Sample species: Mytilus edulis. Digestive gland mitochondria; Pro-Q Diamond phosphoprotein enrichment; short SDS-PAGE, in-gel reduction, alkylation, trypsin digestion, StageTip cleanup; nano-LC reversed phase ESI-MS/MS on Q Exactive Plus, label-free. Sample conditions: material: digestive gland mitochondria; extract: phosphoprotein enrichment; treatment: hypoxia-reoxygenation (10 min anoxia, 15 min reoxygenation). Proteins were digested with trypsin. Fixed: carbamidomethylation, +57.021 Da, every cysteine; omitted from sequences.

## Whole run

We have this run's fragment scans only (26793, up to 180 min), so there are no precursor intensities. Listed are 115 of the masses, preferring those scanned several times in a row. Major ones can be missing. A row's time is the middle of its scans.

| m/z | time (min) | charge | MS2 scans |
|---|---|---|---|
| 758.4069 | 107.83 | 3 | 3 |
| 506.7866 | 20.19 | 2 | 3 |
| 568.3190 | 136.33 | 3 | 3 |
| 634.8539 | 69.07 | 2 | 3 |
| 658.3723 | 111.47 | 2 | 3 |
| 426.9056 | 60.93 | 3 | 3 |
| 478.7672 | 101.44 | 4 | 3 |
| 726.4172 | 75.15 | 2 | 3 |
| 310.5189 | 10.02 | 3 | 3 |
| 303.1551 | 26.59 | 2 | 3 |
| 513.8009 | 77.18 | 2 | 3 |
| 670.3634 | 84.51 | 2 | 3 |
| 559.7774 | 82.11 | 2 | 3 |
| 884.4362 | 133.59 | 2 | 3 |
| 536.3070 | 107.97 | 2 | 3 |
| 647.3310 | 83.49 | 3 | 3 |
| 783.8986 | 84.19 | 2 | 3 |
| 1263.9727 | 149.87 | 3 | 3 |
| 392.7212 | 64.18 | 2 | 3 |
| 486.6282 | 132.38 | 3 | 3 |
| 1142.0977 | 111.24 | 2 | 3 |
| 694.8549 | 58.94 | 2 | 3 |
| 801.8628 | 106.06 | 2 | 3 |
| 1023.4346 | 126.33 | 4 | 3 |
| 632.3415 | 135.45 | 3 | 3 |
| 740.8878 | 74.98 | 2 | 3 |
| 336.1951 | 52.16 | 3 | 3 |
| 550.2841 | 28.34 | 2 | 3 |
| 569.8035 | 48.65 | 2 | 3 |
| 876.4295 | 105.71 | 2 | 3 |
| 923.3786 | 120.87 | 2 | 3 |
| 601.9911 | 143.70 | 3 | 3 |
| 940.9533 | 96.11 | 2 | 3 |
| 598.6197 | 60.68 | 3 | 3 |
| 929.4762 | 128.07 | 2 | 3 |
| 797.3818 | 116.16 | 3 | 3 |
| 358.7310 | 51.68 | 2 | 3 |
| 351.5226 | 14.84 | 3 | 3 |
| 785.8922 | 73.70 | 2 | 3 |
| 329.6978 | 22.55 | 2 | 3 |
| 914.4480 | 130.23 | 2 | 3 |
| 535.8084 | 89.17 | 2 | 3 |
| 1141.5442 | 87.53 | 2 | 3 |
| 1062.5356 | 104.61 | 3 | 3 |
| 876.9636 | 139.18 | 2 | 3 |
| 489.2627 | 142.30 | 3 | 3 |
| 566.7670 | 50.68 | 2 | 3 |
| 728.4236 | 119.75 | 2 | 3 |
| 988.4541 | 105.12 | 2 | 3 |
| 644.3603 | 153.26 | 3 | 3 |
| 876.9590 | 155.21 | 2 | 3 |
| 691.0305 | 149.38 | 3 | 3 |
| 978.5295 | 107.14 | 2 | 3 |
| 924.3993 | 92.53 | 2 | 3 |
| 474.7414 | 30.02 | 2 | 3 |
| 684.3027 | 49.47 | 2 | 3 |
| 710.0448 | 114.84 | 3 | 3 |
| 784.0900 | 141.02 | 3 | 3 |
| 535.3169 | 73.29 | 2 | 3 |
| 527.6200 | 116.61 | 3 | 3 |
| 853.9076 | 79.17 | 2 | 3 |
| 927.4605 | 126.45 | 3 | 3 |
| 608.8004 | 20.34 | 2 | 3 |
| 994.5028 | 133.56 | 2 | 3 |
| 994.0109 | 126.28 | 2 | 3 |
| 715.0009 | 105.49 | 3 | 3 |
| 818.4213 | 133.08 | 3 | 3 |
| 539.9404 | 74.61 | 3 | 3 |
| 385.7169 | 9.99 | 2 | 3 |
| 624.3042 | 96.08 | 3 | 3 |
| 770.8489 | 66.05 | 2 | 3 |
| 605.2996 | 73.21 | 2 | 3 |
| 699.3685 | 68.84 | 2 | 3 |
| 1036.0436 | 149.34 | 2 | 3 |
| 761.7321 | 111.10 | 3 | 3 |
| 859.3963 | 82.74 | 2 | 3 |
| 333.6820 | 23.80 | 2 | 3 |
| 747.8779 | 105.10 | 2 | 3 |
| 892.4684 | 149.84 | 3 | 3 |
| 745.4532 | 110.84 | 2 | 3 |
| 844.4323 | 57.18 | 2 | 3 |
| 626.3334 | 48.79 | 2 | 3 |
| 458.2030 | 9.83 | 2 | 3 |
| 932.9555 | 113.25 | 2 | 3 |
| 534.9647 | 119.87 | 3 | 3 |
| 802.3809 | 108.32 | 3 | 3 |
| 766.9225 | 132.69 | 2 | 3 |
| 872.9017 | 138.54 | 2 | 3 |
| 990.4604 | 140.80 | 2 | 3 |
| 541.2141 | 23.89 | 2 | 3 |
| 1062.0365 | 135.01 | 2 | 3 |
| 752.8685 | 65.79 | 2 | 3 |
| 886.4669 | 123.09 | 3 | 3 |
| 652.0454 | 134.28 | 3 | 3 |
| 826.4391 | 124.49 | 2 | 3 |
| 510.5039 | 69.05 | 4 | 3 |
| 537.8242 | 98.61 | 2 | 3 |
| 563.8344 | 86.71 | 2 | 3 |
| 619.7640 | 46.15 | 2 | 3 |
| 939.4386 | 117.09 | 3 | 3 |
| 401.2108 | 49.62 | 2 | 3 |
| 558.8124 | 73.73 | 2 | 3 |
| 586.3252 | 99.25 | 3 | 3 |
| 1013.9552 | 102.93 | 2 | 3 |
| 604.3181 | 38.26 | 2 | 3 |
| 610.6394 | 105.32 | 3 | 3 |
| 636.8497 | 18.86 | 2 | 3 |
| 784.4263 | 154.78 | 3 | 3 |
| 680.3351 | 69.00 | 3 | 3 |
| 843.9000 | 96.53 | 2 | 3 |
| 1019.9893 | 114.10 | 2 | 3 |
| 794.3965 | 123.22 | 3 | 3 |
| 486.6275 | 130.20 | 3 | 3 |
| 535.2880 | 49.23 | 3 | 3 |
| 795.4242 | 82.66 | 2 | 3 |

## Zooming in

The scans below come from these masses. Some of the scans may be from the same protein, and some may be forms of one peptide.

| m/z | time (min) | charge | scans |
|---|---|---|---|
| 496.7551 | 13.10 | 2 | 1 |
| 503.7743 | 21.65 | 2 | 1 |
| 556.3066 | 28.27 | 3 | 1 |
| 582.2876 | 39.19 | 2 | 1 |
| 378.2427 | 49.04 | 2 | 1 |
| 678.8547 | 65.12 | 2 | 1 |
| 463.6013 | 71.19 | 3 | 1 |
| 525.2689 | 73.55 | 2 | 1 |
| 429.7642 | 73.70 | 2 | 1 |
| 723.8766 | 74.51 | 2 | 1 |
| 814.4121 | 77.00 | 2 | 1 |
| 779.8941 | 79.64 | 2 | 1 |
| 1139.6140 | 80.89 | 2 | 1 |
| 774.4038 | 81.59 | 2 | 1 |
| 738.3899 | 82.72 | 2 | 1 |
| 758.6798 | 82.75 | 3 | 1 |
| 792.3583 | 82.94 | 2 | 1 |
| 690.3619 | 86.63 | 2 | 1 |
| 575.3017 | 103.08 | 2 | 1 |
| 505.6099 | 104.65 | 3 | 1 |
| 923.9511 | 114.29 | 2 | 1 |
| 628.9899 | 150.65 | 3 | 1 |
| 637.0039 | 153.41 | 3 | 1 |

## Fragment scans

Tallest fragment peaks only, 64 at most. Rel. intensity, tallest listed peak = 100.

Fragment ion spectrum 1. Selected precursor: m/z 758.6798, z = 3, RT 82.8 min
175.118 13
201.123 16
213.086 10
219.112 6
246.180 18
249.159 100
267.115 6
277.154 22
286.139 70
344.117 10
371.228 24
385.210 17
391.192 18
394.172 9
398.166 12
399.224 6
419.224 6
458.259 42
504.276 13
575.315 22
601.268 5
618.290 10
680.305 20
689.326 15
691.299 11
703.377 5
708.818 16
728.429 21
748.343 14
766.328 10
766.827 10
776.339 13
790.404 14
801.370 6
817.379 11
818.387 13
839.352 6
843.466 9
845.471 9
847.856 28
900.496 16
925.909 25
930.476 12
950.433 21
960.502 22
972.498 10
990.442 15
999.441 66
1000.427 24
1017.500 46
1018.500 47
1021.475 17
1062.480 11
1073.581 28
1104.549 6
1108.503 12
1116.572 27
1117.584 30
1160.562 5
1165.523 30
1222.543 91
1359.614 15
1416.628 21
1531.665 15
Fragment matches: 175.118 -> y1; 391.192 -> y3; 504.276 -> y4; 575.315 -> y5; 703.377 -> y6; 790.404 -> y7; 950.433 -> y8; 1021.475 -> y9; 1108.503 -> y10; 1165.523 -> y11; 1222.543 -> y12; 1359.614 -> y13; 680.305 -> y13++; 1416.628 -> y14; 708.818 -> y14++; 1531.665 -> y15; 766.328 -> y15++; 847.856 -> y16++; 925.909 -> y18++; 999.441 -> y19++; 277.154 -> b2; 839.352 -> y16-NH3++; 990.442 -> y19-H2O++; 249.159 -> a2; 201.123 -> int. LS; 766.827 -> y15++ iso1
Putative peptide: YIFGVYDGHGGSACSQALSER [almost certain]
Source protein: PDP (MEDL_41789, A0A8S3T5M0)

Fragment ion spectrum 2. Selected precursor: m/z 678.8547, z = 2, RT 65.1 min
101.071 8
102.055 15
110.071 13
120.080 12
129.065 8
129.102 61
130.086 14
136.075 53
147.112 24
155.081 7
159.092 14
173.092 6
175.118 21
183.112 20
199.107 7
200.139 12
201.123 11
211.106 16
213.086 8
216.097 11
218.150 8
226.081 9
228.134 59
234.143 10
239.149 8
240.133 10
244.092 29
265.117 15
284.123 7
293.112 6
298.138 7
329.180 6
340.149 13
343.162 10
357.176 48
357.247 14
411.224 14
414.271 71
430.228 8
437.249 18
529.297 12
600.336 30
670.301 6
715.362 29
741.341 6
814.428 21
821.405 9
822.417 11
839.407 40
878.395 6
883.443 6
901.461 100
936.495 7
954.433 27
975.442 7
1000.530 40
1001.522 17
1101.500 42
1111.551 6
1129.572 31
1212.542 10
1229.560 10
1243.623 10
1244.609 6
Fragment matches: 147.112 -> y1; 357.247 -> y3; 414.271 -> y4; 529.297 -> y5; 600.336 -> y6; 715.362 -> y7; 814.428 -> y8; 901.461 -> y9; 1000.530 -> y10; 1129.572 -> y11; 1243.623 -> y12; 228.134 -> b2; 357.176 -> b3; 129.102 -> y1-H2O; 130.086 -> y1-NH3; 883.443 -> y9-H2O; 1111.551 -> y11-H2O; 211.106 -> b2-NH3; 340.149 -> b3-NH3; 200.139 -> a2; 329.180 -> a3; 155.081 -> int. GP; 216.097 -> int. NE-CO; 226.081 -> int. NE-H2O; 244.092 -> int. NE; 343.162 -> int. NEV; 102.055 -> imm(E)
Putative peptide: INEVSVDADGPIK [almost certain]
Source protein: PDP (MEDL_41789, A0A8S3T5M0)

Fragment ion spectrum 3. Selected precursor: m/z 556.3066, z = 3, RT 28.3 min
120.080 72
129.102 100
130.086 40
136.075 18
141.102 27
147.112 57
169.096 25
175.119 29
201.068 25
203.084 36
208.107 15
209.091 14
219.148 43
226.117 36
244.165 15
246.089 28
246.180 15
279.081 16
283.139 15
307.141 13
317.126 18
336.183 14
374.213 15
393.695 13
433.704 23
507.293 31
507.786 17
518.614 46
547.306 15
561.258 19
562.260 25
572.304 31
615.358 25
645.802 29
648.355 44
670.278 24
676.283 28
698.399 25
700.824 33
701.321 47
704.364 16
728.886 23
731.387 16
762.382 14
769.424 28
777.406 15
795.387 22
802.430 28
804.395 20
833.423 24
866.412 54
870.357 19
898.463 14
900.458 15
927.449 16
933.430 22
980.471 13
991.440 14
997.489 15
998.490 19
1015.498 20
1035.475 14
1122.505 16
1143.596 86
Fragment matches: 147.112 -> y1; 1143.596 -> y10; 572.304 -> y10++; 728.886 -> y13++; 777.406 -> y14++; 518.614 -> y14+++; 129.102 -> y1-H2O; 130.086 -> y1-NH3; 507.293 -> b5-NH3
Putative peptide: LPANKPIEDRDTVAK [highly likely]
Source protein: PDP (MEDL_41789, A0A8S3T5M0)

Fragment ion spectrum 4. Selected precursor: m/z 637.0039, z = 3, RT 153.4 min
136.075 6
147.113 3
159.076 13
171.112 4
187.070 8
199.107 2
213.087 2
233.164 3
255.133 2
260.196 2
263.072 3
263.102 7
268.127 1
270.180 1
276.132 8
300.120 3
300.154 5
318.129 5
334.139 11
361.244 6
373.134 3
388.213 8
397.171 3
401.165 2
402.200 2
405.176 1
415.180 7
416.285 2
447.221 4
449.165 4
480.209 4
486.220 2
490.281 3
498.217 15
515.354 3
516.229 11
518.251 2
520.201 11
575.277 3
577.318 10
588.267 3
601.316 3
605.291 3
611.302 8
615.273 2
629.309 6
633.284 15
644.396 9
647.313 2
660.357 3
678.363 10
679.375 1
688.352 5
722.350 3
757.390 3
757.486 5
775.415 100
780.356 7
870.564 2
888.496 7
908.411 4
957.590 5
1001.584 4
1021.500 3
Fragment matches: 147.113 -> y1; 260.196 -> y2; 361.244 -> y3; 490.281 -> y4; 577.318 -> y5; 678.363 -> y6; 775.415 -> y7; 388.213 -> y7++; 888.496 -> y8; 1001.584 -> y9; 187.070 -> b2; 334.139 -> b3; 449.165 -> b4; 520.201 -> b5; 633.284 -> b6; 780.356 -> b7; 908.411 -> b8; 1021.500 -> b9; 660.357 -> y6-H2O; 615.273 -> b6-H2O; 159.076 -> a2; 605.291 -> a6; 171.112 -> int. PT-CO; 199.107 -> int. PT; 263.102 -> int. FD; 276.132 -> int. FQ; 300.120 -> int. TSE-H2O; 300.154 -> int. DAL; 318.129 -> int. TSE; 405.176 -> int. AFDA; 415.180 -> int. PTSE; 447.221 -> int. FDAL; 516.229 -> int. PTSET; 629.309 -> int. PTSETI
Putative peptide: DAFDALFQLIPTSETIK [almost certain]
Source protein: MICOS complex subunit MIC60 (MEDL_49631, A0A8S3TUH2)
Probably mixed in: ETLIDM(ox)AYSLIEVGLVK/3 at m/z 637.35, with 416.285 -> y4; 515.354 -> y5; 644.396 -> y6; 870.564 -> y8; 957.590 -> y9

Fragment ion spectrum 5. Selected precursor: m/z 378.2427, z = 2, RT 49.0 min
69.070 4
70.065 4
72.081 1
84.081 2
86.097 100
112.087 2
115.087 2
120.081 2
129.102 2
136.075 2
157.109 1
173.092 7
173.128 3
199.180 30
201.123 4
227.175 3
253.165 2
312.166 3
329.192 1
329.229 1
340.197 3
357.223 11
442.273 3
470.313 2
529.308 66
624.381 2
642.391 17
Fragment matches: 442.273 -> y4; 529.308 -> y5; 642.391 -> y6; 227.175 -> b2; 157.109 -> y1-H2O; 624.381 -> y6-H2O; 199.180 -> a2; 173.128 -> int. IS-CO; 201.123 -> int. IS; 70.065 -> imm(P); 86.097 -> imm(L/I); 112.087 -> imm(R-NH3)
Putative peptide: IISPIGR [about even] or ILSPGIR [about even]
Source protein: BTB domain-containing protein (MEDL_25831, A0A8S3RYB0), if the peptide is right

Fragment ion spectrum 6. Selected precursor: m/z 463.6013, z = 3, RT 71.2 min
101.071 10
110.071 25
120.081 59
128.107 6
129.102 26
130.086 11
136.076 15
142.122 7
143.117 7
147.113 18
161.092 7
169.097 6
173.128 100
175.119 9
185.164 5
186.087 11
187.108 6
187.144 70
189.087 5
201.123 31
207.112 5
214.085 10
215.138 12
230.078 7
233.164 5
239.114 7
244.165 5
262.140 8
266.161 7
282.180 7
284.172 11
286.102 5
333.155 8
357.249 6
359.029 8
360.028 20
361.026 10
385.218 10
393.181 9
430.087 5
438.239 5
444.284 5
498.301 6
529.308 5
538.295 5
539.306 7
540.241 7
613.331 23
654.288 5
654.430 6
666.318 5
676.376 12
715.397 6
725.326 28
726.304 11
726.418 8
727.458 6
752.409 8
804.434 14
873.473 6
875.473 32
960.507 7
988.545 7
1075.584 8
Fragment matches: 147.113 -> y1; 187.108 -> y3++; 529.308 -> y4; 676.376 -> y5; 804.434 -> y6; 875.473 -> y7; 438.239 -> y7++; 988.545 -> y8; 1075.584 -> y9; 538.295 -> y9++; 215.138 -> b2; 129.102 -> y1-H2O; 130.086 -> y1-NH3; 613.331 -> b11-NH3++; 187.144 -> a2; 101.071 -> imm(Q); 120.081 -> imm(F)
Putative peptide: TIVSIAQFRPEK [almost certain]
Source protein: GDP-Man:Man(3)GlcNAc(2)-PP-Dol alpha-1,2-mannosyltransferase (MEDL_27581, A0A8S3S631)

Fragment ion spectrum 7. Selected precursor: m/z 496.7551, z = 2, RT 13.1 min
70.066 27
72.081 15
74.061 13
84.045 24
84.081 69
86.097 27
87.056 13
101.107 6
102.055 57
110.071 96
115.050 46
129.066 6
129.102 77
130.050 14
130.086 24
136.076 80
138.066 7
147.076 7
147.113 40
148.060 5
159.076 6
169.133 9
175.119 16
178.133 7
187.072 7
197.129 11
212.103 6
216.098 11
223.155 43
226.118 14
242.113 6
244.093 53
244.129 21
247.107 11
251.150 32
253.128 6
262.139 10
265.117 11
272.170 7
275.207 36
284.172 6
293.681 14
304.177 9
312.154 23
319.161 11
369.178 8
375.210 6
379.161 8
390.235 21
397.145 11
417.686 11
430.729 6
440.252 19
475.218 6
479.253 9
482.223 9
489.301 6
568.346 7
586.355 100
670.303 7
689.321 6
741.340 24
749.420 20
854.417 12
Fragment matches: 147.113 -> y1; 275.207 -> y2; 390.235 -> y3; 489.301 -> y4; 586.355 -> y5; 293.681 -> y5++; 749.420 -> y6; 375.210 -> y6++; 115.050 -> b2; 244.093 -> b3; 129.102 -> y1-H2O; 130.086 -> y1-NH3; 568.346 -> y5-H2O; 430.729 -> y7-H2O++; 87.056 -> a2; 216.098 -> a3; 312.154 -> int. PVD; 440.252 -> int. PVDK; 475.218 -> int. YPVD; 70.066 -> imm(P); 72.081 -> imm(V); 84.045 -> imm(E-H2O); 84.081 -> imm(K-NH3); 101.107 -> imm(K); 102.055 -> imm(E); 136.076 -> imm(Y)
Putative peptide: GGEYPVDKK [almost certain]
Source protein: Ig-like domain-containing protein (MEDL_46738, A0A8S3TW36)

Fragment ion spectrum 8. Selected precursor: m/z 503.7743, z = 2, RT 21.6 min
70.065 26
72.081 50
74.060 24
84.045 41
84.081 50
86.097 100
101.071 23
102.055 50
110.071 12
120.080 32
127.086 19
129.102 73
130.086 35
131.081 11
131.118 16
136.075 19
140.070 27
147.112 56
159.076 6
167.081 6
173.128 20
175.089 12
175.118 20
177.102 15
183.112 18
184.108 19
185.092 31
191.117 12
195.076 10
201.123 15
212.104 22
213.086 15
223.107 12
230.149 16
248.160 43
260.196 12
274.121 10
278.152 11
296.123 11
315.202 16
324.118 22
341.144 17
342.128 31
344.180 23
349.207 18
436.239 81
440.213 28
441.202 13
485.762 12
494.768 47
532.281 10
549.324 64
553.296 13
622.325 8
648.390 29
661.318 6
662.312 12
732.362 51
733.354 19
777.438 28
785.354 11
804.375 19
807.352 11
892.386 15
Fragment matches: 147.112 -> y1; 248.160 -> y2; 349.207 -> y3; 436.239 -> y4; 549.324 -> y5; 648.390 -> y6; 777.438 -> y7; 129.102 -> y1-H2O; 130.086 -> y1-NH3; 230.149 -> y2-H2O; 212.104 -> b2-H2O; 213.086 -> b2-NH3; 341.144 -> b3-H2O; 342.128 -> b3-NH3; 440.213 -> b4-H2O; 553.296 -> b5-H2O; 101.071 -> a1; 494.768 -> precursor-H2O++; 173.128 -> int. IS-CO; 183.112 -> int. IS-H2O; 201.123 -> int. IS; 72.081 -> imm(V); 74.060 -> imm(T); 84.045 -> imm(E-H2O); 84.081 -> imm(K-NH3); 86.097 -> imm(L/I); 102.055 -> imm(E)
Putative peptide: QTEVISTTK [almost certain]
Source protein: MICOS complex subunit MIC60 (MEDL_49631, A0A8S3TUH2)

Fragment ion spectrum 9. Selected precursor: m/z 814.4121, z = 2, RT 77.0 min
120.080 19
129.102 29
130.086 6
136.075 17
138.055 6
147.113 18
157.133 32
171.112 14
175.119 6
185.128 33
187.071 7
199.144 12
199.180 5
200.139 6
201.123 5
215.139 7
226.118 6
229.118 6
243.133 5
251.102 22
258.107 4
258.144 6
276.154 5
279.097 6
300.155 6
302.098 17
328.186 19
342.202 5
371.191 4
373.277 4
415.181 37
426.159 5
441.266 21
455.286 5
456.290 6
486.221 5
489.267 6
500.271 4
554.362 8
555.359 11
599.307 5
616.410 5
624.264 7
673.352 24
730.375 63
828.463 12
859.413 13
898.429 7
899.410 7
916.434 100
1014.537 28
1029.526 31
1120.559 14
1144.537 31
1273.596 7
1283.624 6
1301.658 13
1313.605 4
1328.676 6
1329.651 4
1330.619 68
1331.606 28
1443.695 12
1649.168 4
Fragment matches: 147.113 -> y1; 276.154 -> y2; 489.267 -> y4; 673.352 -> y6; 730.375 -> y7; 859.413 -> y8; 916.434 -> y9; 1029.526 -> y10; 1144.537 -> y11; 1273.596 -> y12; 1330.619 -> y13; 1443.695 -> y14; 185.128 -> b2; 599.307 -> b6; 129.102 -> y1-H2O; 130.086 -> y1-NH3; 258.144 -> y2-H2O; 898.429 -> y9-H2O; 899.410 -> y9-NH3; 1313.605 -> y13-NH3; 157.133 -> a2; 171.112 -> int. IG; 187.071 -> int. GE; 201.123 -> int. DI-CO; 229.118 -> int. DI; 300.155 -> int. IGE; 302.098 -> int. GED; 415.181 -> int. IGED
Putative peptide: ALIGEDIGEGPSNVEK [almost certain]
Source protein: Transgelin (MEDL_50287, A0A8S3UAI8)

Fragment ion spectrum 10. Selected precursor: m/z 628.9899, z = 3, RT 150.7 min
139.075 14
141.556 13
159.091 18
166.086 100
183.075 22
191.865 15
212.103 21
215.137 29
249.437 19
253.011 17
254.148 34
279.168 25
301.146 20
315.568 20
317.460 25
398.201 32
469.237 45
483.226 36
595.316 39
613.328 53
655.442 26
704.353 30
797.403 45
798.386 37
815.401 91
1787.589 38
Fragment matches: 166.086 -> y1; 279.168 -> y2; 301.146 -> b3; 613.328 -> b6; 815.401 -> b8; 183.075 -> b2-NH3; 483.226 -> b5-NH3; 595.316 -> b6-H2O; 797.403 -> b8-H2O; 798.386 -> b8-NH3; 215.137 -> int. TI
Putative peptide: QATQALMAFASASGLGTIF [highly likely]
Source protein: MICOS complex subunit MIC60 (MEDL_49631, A0A8S3TUH2)

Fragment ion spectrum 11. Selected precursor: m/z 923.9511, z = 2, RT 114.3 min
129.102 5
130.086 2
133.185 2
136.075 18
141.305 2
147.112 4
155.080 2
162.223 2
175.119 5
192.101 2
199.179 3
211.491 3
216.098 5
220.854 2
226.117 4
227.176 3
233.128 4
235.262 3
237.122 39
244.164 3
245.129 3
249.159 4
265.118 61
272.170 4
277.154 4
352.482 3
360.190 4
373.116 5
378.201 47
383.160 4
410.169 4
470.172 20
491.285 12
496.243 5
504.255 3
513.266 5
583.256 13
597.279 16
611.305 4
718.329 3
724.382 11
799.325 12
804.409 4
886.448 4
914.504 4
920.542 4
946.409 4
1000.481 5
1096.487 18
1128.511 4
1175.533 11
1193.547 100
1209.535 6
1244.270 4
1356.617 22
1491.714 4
Fragment matches: 147.112 -> y1; 611.305 -> y5; 724.382 -> y6; 1096.487 -> y9; 1193.547 -> y10; 597.279 -> y10++; 1356.617 -> y11; 265.118 -> b2; 378.201 -> b3; 491.285 -> b4; 129.102 -> y1-H2O; 130.086 -> y1-NH3; 1175.533 -> y10-H2O; 360.190 -> b3-H2O; 237.122 -> a2; 199.179 -> int. II-CO; 227.176 -> int. II; 249.159 -> int. YI-CO; 277.154 -> int. YI; 373.116 -> int. PCD; 470.172 -> int. PPCD; 583.256 -> int. PPCDI; 136.075 -> imm(Y)
Putative peptide: TYIIYPPCDISEFTK [almost certain]
Source protein: GDP-Man:Man(3)GlcNAc(2)-PP-Dol alpha-1,2-mannosyltransferase (MEDL_27581, A0A8S3S631)

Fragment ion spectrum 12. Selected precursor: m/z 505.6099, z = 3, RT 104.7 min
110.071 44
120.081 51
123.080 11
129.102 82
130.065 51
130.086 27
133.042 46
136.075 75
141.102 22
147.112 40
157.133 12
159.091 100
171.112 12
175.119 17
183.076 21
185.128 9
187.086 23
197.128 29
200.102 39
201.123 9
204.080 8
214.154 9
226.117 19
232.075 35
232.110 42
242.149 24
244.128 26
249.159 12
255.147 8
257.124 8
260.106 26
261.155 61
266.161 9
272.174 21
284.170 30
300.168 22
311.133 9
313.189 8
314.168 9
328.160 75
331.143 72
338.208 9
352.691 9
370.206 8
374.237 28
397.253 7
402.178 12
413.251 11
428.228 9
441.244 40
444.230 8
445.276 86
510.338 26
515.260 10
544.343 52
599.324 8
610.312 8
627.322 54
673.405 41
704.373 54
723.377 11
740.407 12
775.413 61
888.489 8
Fragment matches: 147.112 -> y1; 261.155 -> y2; 374.237 -> y3; 445.276 -> y4; 544.343 -> y5; 704.373 -> y6; 352.691 -> y6++; 775.413 -> y7; 888.489 -> y8; 200.102 -> b2; 328.160 -> b3; 441.244 -> b4; 627.322 -> b5; 740.407 -> b6; 129.102 -> y1-H2O; 130.086 -> y1-NH3; 244.128 -> y2-NH3; 183.076 -> b2-NH3; 311.133 -> b3-NH3; 723.377 -> b6-NH3; 300.168 -> a3; 413.251 -> a4; 599.324 -> a5; 157.133 -> int. LA-CO; 171.112 -> int. VA; 185.128 -> int. LA; 204.080 -> int. AC-CO; 214.154 -> int. QL-CO; 232.075 -> int. AC; 232.110 -> int. CV-CO; 242.149 -> int. QL; 257.124 -> int. QQ; 260.106 -> int. CV; 331.143 -> int. ACV; 370.206 -> int. QQL; 402.178 -> int. ACVA; 428.228 -> int. QLW; 133.042 -> imm(C(cam)); 159.091 -> imm(W)
Putative peptide: AQQLWLACVALNK [almost certain]
Source protein: MICOS complex subunit MIC60 (MEDL_49631, A0A8S3TUH2)

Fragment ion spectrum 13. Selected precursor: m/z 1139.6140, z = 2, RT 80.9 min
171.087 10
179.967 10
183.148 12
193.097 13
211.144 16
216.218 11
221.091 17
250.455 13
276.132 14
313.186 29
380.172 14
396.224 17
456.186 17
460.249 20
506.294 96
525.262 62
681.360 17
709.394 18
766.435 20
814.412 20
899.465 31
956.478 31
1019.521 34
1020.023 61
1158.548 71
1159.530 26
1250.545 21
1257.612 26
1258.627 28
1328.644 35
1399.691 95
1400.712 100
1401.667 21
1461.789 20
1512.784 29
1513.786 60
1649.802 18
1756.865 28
Fragment matches: 506.294 -> y4; 814.412 -> y7; 956.478 -> y9; 1158.548 -> y11; 1257.612 -> y12; 1328.644 -> y13; 1399.691 -> y14; 1512.784 -> y15; 766.435 -> b7; 396.224 -> int. PLAN; 525.262 -> int. PLANE
Putative peptide: IKPLANEIAAVSDAAGNHPYVK [highly likely]
Source protein: MICOS complex subunit MIC60 (MEDL_49631, A0A8S3TUH2)

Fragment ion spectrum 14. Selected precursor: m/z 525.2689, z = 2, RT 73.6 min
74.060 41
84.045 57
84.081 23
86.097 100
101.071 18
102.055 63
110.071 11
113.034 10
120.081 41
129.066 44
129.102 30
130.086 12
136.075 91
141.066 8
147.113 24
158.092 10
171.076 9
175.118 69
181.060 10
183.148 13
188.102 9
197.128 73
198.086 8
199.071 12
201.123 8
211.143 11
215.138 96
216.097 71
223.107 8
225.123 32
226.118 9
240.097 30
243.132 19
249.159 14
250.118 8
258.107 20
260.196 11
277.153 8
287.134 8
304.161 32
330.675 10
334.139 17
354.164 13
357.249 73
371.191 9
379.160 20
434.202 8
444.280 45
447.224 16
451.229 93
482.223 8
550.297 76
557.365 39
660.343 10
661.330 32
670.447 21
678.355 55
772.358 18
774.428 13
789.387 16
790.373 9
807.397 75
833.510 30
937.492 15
Fragment matches: 175.118 -> y1; 304.161 -> y2; 451.229 -> y3; 550.297 -> y4; 678.355 -> y5; 807.397 -> y6; 243.132 -> b2; 158.092 -> y1-NH3; 287.134 -> y2-NH3; 434.202 -> y3-NH3; 660.343 -> y5-H2O; 661.330 -> y5-NH3; 330.675 -> y5-H2O++; 789.387 -> y6-H2O; 790.373 -> y6-NH3; 225.123 -> b2-H2O; 354.164 -> b3-H2O; 482.223 -> b4-H2O; 102.055 -> a1; 215.138 -> a2; 240.097 -> int. EQ-H2O; 258.107 -> int. EQ; 371.191 -> int. LEQ; 84.045 -> imm(E-H2O); 86.097 -> imm(L/I); 101.071 -> imm(Q); 120.081 -> imm(F)
Putative peptide: ELEQVFER [almost certain]
Source protein: MICOS complex subunit MIC60 (MEDL_49631, A0A8S3TUH2)
Probably mixed in: TNYIISPLK/2 at m/z 524.81, with 147.113 -> y1; 216.097 -> b2; 260.196 -> y2; 357.249 -> y3; 379.160 -> b3; 444.280 -> y4; 557.365 -> y5; 670.447 -> y6; 833.510 -> y7

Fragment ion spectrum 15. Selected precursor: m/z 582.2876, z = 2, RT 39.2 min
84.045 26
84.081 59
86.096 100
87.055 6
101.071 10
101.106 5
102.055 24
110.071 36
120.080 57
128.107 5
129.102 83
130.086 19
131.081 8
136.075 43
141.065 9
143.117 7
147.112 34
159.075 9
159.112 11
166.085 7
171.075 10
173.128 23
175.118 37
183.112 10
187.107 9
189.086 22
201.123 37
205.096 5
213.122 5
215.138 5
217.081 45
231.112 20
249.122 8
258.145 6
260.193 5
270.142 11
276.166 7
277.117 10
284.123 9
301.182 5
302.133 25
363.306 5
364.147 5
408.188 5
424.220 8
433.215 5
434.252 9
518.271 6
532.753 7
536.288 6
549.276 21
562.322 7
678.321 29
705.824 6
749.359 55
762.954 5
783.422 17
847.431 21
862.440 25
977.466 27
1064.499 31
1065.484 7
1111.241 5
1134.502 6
Fragment matches: 175.118 -> y1; 434.252 -> y3; 549.276 -> y4; 678.321 -> y5; 749.359 -> y6; 862.440 -> y7; 977.466 -> y8; 1064.499 -> y9; 532.753 -> y9++; 187.107 -> b2; 302.133 -> b3; 284.123 -> b3-H2O; 159.112 -> a2; 84.045 -> imm(E-H2O); 84.081 -> imm(K-NH3); 86.096 -> imm(L/I); 101.106 -> imm(K); 102.055 -> imm(E)
Putative peptide: VSDLAEDMKR [almost certain]
Source protein: Transgelin (MEDL_50287, A0A8S3UAI8)

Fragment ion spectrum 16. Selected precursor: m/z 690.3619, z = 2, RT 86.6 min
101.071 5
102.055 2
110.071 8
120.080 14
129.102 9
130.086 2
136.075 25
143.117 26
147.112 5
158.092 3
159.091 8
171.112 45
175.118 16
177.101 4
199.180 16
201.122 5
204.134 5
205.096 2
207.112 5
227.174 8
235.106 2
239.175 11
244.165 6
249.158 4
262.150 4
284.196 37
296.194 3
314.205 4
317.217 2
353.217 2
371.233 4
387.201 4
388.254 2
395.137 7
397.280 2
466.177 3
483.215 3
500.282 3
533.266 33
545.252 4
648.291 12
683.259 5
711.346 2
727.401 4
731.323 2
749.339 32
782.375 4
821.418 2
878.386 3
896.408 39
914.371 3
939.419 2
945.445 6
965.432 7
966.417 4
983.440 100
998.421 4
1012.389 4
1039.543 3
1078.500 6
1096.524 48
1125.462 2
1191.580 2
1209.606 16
Fragment matches: 175.118 -> y1; 533.266 -> y4; 648.291 -> y5; 749.339 -> y6; 896.408 -> y7; 983.440 -> y8; 1096.524 -> y9; 1209.606 -> y10; 171.112 -> b2; 284.196 -> b3; 397.280 -> b4; 158.092 -> y1-NH3; 731.323 -> y6-H2O; 965.432 -> y8-H2O; 966.417 -> y8-NH3; 483.215 -> y8-H2O++; 143.117 -> a2; 199.180 -> int. IL-CO; 201.122 -> int. LS; 207.112 -> int. SF-CO; 227.174 -> int. IL; 235.106 -> int. SF; 296.194 -> int. ILS-H2O; 314.205 -> int. ILS; 101.071 -> imm(Q); 102.055 -> imm(E); 120.080 -> imm(F)
Putative peptide: AVILSFTDTQER [almost certain]
Source protein: Ig-like domain-containing protein (MEDL_46738, A0A8S3TW36)

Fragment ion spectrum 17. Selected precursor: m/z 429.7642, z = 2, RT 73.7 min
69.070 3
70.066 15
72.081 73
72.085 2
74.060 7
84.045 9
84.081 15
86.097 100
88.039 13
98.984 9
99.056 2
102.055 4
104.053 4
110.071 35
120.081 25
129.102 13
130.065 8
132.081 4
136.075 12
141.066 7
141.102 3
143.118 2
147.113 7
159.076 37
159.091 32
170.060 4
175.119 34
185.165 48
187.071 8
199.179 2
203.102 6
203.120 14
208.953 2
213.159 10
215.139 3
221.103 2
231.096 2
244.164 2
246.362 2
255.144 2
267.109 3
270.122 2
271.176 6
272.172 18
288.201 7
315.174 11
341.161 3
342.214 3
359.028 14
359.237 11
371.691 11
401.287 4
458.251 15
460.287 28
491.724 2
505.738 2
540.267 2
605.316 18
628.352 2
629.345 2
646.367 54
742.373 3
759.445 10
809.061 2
Fragment matches: 175.119 -> y1; 288.201 -> y2; 359.237 -> y3; 460.287 -> y4; 646.367 -> y5; 759.445 -> y6; 213.159 -> b2; 271.176 -> y2-NH3; 342.214 -> y3-NH3; 628.352 -> y5-H2O; 629.345 -> y5-NH3; 315.174 -> y5-NH3++; 185.165 -> a2; 72.081 -> imm(V); 74.060 -> imm(T); 86.097 -> imm(L/I); 159.091 -> imm(W)
Putative peptide: VLWTAIR [almost certain]
Source protein: GDP-Man:Man(3)GlcNAc(2)-PP-Dol alpha-1,2-mannosyltransferase (MEDL_27581, A0A8S3S631)

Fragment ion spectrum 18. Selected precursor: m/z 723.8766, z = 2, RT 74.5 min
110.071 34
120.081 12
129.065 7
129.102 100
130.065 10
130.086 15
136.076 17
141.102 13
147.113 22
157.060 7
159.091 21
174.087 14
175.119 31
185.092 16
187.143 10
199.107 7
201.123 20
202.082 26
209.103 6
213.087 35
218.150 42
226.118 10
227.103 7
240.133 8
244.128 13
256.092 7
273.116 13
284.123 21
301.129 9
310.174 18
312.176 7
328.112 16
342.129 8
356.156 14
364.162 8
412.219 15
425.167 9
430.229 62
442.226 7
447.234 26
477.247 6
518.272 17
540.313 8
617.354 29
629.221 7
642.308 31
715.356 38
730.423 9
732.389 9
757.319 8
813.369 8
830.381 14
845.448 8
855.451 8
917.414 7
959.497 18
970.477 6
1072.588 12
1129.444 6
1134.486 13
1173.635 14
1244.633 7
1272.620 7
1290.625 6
Fragment matches: 175.119 -> y1; 617.354 -> y5; 732.389 -> y6; 1290.625 -> y11; 715.356 -> b6; 830.381 -> b7; 917.414 -> b8; 1272.620 -> b11; 1244.633 -> a11; 159.091 -> imm(W)
Putative peptide: RGVWTDDSLIER [highly likely]
Source protein: MICOS complex subunit MIC60 (MEDL_49631, A0A8S3TUH2)

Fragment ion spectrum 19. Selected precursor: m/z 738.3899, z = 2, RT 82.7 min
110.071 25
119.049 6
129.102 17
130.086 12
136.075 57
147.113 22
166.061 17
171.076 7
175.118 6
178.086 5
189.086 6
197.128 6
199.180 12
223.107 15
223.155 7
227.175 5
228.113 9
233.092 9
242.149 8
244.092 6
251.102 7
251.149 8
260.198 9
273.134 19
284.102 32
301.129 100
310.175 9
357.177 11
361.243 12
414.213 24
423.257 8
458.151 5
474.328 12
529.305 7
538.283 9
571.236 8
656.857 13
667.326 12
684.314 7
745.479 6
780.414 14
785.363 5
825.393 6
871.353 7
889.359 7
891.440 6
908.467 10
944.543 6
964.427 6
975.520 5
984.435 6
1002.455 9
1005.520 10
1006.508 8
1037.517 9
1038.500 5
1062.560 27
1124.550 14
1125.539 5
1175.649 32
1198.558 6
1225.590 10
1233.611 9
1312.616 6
Fragment matches: 147.113 -> y1; 260.198 -> y2; 361.243 -> y3; 474.328 -> y4; 745.479 -> y7; 1062.560 -> y10; 1175.649 -> y11; 656.857 -> y12++; 301.129 -> b2; 414.213 -> b3; 889.359 -> b8; 1002.455 -> b9; 129.102 -> y1-H2O; 130.086 -> y1-NH3; 871.353 -> b8-H2O; 984.435 -> b9-H2O; 273.134 -> a2; 199.180 -> int. IL-CO; 223.155 -> int. HL-CO; 227.175 -> int. IL; 251.149 -> int. HL; 110.071 -> imm(H); 136.075 -> imm(Y)
Putative peptide: YHLSDDGTILTIK [almost certain]
Source protein: Ig-like domain-containing protein (MEDL_46738, A0A8S3TW36)

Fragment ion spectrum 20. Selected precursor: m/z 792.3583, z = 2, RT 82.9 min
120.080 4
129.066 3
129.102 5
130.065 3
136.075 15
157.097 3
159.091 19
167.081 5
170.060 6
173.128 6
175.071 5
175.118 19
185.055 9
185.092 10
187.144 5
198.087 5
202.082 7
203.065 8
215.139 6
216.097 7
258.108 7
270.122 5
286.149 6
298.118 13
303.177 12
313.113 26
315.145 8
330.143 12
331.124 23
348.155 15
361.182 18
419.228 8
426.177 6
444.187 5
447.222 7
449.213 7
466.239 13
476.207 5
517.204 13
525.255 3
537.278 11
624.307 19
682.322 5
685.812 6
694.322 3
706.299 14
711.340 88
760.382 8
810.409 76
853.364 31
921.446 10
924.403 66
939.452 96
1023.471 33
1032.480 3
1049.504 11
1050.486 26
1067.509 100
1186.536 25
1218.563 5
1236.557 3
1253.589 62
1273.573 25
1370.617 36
Fragment matches: 175.118 -> y1; 303.177 -> y3; 466.239 -> y4; 537.278 -> y5; 624.307 -> y6; 711.340 -> y7; 810.409 -> y8; 939.452 -> y9; 1067.509 -> y10; 1253.589 -> y11; 203.065 -> b2; 331.124 -> b3; 517.204 -> b4; 286.149 -> y3-NH3; 449.213 -> y4-NH3; 921.446 -> y9-H2O; 1049.504 -> y10-H2O; 1050.486 -> y10-NH3; 525.255 -> y10-H2O++; 1236.557 -> y11-NH3; 682.322 -> y12-H2O++; 185.055 -> b2-H2O; 313.113 -> b3-H2O; 175.071 -> a2; 129.066 -> int. GA; 198.087 -> int. SQ-H2O; 216.097 -> int. SQ; 258.108 -> int. QE; 315.145 -> int. QW; 426.177 -> int. WQE-H2O; 444.187 -> int. WQE; 136.075 -> imm(Y); 159.091 -> imm(W)
Putative peptide: DSQWQEVSSAYGAR [almost certain]
Source protein: MICOS complex subunit MIC60 (MEDL_49631, A0A8S3TUH2)

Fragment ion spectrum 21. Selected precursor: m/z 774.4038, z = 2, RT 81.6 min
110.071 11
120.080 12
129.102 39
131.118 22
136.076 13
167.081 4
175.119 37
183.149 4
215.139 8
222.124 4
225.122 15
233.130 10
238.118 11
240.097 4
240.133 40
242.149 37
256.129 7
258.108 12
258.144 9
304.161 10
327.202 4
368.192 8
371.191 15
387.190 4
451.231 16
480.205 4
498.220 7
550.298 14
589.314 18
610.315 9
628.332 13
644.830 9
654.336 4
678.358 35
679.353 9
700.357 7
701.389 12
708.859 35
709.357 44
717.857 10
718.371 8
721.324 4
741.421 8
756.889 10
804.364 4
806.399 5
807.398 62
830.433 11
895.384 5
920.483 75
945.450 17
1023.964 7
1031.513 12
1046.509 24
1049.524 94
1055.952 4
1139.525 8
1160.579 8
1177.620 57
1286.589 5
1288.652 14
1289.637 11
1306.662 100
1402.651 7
Compared with scan 14, this peptide measures about 498.27 Da heavier. Recurring here: that scan's y1, y2, y3, y4, y5 and y6.
Fragment matches: 175.119 -> y1; 304.161 -> y2; 451.231 -> y3; 550.298 -> y4; 678.358 -> y5; 807.398 -> y6; 920.483 -> y7; 1049.524 -> y8; 1177.620 -> y9; 589.314 -> y9++; 1306.662 -> y10; 242.149 -> b2; 371.191 -> b3; 628.332 -> b5; 1031.513 -> y8-H2O; 1288.652 -> y10-H2O; 1289.637 -> y10-NH3; 644.830 -> y10-H2O++; 708.859 -> y11-H2O++; 709.357 -> y11-NH3++; 225.122 -> b2-NH3; 610.315 -> b5-H2O; 240.097 -> int. QE-H2O; 240.133 -> int. EK-H2O; 258.108 -> int. QE; 258.144 -> int. EK; 387.190 -> int. EKE; 120.080 -> imm(F)
Putative peptide: IQEKELEQVFER [almost certain]
Source protein: MICOS complex subunit MIC60 (MEDL_49631, A0A8S3TUH2)

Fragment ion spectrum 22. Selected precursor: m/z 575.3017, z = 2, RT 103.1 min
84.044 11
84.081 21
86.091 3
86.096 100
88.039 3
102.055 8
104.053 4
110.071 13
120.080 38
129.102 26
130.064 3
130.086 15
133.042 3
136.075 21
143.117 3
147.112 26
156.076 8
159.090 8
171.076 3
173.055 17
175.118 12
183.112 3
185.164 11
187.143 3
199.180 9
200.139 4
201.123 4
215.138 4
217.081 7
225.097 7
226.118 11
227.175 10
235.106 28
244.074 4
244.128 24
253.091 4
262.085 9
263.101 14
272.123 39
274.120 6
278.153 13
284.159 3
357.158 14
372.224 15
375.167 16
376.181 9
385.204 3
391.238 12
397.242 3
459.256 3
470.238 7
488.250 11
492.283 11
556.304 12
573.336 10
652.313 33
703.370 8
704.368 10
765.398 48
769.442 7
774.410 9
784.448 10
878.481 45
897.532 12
Fragment matches: 147.112 -> y1; 278.153 -> y2; 391.238 -> y3; 492.283 -> y4; 652.313 -> y5; 765.398 -> y6; 878.481 -> y7; 173.055 -> b2; 272.123 -> b3; 385.204 -> b4; 129.102 -> y1-H2O; 130.086 -> y1-NH3; 88.039 -> a1; 244.128 -> a3; 187.143 -> int. TL-CO; 199.180 -> int. IL-CO; 215.138 -> int. TL; 227.175 -> int. IL; 244.074 -> int. CT-H2O; 262.085 -> int. CT; 274.120 -> int. LC; 357.158 -> int. LCT-H2O; 375.167 -> int. LCT; 488.250 -> int. ILCT; 84.081 -> imm(K-NH3); 86.096 -> imm(L/I); 104.053 -> imm(M); 133.042 -> imm(C(cam))
Putative peptide: DGVILCTLMK [almost certain]
Source protein: Transgelin (MEDL_50287, A0A8S3UAI8)

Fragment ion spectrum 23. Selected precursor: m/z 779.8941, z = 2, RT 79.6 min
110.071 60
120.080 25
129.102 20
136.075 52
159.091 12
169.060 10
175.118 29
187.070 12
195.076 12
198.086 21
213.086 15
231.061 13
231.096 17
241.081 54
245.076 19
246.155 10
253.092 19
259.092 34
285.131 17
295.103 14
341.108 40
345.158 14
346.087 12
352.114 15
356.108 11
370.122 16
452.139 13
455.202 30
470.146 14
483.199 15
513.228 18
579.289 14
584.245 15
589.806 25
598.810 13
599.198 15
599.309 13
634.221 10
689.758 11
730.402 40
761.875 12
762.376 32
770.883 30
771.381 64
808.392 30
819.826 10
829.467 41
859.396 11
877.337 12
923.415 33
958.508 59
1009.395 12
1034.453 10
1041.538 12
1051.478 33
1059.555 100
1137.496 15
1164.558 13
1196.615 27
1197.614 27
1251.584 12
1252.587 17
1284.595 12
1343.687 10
Fragment matches: 175.118 -> y1; 246.155 -> y2; 730.402 -> y6; 829.467 -> y7; 958.508 -> y8; 1059.555 -> y9; 1196.615 -> y10; 598.810 -> y10++; 1343.687 -> y11; 1041.538 -> y9-H2O; 589.806 -> y10-H2O++; 198.086 -> b2-H2O; 345.158 -> b3-H2O; 483.199 -> b4-NH3; 584.245 -> b5-NH3; 770.883 -> precursor-H2O++; 771.381 -> precursor-NH3++; 213.086 -> int. TE-H2O; 231.096 -> int. TE; 110.071 -> imm(H); 120.080 -> imm(F); 159.091 -> imm(W); 599.309 -> y10++ iso1; 1197.614 -> y10 iso1
Putative peptide: QSFHTEVANWIAR [almost certain]
Source protein: MICOS complex subunit MIC60 (MEDL_49631, A0A8S3TUH2)

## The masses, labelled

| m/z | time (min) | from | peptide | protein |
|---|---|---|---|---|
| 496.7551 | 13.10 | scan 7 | GGEYPVDKK | Ig-like domain-containing protein (A0A8S3TW36) |
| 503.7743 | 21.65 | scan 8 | QTEVISTTK | MICOS complex subunit MIC60 (A0A8S3TUH2) |
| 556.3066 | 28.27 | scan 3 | LPANKPIEDRDTVAK | PDP (A0A8S3T5M0) |
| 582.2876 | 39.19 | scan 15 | VSDLAEDMKR | Transgelin (A0A8S3UAI8) |
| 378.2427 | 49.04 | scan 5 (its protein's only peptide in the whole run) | IISPIGR (only a guess) | BTB domain-containing protein (A0A8S3RYB0), if the peptide is right (rests on one peptide) |
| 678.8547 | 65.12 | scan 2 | INEVSVDADGPIK | PDP (A0A8S3T5M0) |
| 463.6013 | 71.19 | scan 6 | TIVSIAQFRPEK | GDP-Man:Man(3)GlcNAc(2)-PP-Dol alpha-1,2-mannosyltransferase (A0A8S3S631) |
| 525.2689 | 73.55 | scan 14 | ELEQVFER | MICOS complex subunit MIC60 (A0A8S3TUH2) |
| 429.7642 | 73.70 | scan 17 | VLWTAIR | GDP-Man:Man(3)GlcNAc(2)-PP-Dol alpha-1,2-mannosyltransferase (A0A8S3S631) |
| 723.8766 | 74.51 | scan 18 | RGVWTDDSLIER | MICOS complex subunit MIC60 (A0A8S3TUH2) |
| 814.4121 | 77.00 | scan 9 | ALIGEDIGEGPSNVEK | Transgelin (A0A8S3UAI8) |
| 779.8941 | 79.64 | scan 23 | QSFHTEVANWIAR | MICOS complex subunit MIC60 (A0A8S3TUH2) |
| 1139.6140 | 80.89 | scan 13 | IKPLANEIAAVSDAAGNHPYVK | MICOS complex subunit MIC60 (A0A8S3TUH2) |
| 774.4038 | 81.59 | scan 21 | IQEKELEQVFER | MICOS complex subunit MIC60 (A0A8S3TUH2) |
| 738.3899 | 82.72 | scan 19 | YHLSDDGTILTIK | Ig-like domain-containing protein (A0A8S3TW36) |
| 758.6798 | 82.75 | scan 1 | YIFGVYDGHGGSACSQALSER | PDP (A0A8S3T5M0) |
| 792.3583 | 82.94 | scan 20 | DSQWQEVSSAYGAR | MICOS complex subunit MIC60 (A0A8S3TUH2) |
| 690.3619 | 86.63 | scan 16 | AVILSFTDTQER | Ig-like domain-containing protein (A0A8S3TW36) |
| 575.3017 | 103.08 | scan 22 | DGVILCTLMK | Transgelin (A0A8S3UAI8) |
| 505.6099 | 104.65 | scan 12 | AQQLWLACVALNK | MICOS complex subunit MIC60 (A0A8S3TUH2) |
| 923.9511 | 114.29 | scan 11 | TYIIYPPCDISEFTK | GDP-Man:Man(3)GlcNAc(2)-PP-Dol alpha-1,2-mannosyltransferase (A0A8S3S631) |
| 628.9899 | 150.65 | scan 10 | QATQALMAFASASGLGTIF | MICOS complex subunit MIC60 (A0A8S3TUH2) |
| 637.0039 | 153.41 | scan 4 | DAFDALFQLIPTSETIK | MICOS complex subunit MIC60 (A0A8S3TUH2) |

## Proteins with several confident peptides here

- Scans 1, 2 and 3: 3 peptides of PDP (MEDL_41789, A0A8S3T5M0). These scans cover residues 52-64, 71-85 and 94-114 of its 201 residues.
- Scans 4, 8, 10, 12, 13, 14, 18, 20, 21 and 23: 10 peptides of MICOS complex subunit MIC60 (MEDL_49631, A0A8S3TUH2). These scans cover residues 81-97, 204-212, 232-245, 455-466, 477-489, 510-522, 538-559, 572-583 and 686-704 of its 704 residues.
- Scans 6, 11 and 17: 3 peptides of GDP-Man:Man(3)GlcNAc(2)-PP-Dol alpha-1,2-mannosyltransferase (MEDL_27581, A0A8S3S631). These scans cover residues 31-37, 225-239 and 250-261 of its 442 residues.
- Scans 7, 16 and 19: 3 peptides of Ig-like domain-containing protein (MEDL_46738, A0A8S3TW36). These scans cover residues 118-129, 385-397 and 596-604 of its 685 residues.
- Scans 9, 15 and 22: 3 peptides of Transgelin (MEDL_50287, A0A8S3UAI8). These scans cover residues 64-79, 83-92 and 392-401 of its 431 residues.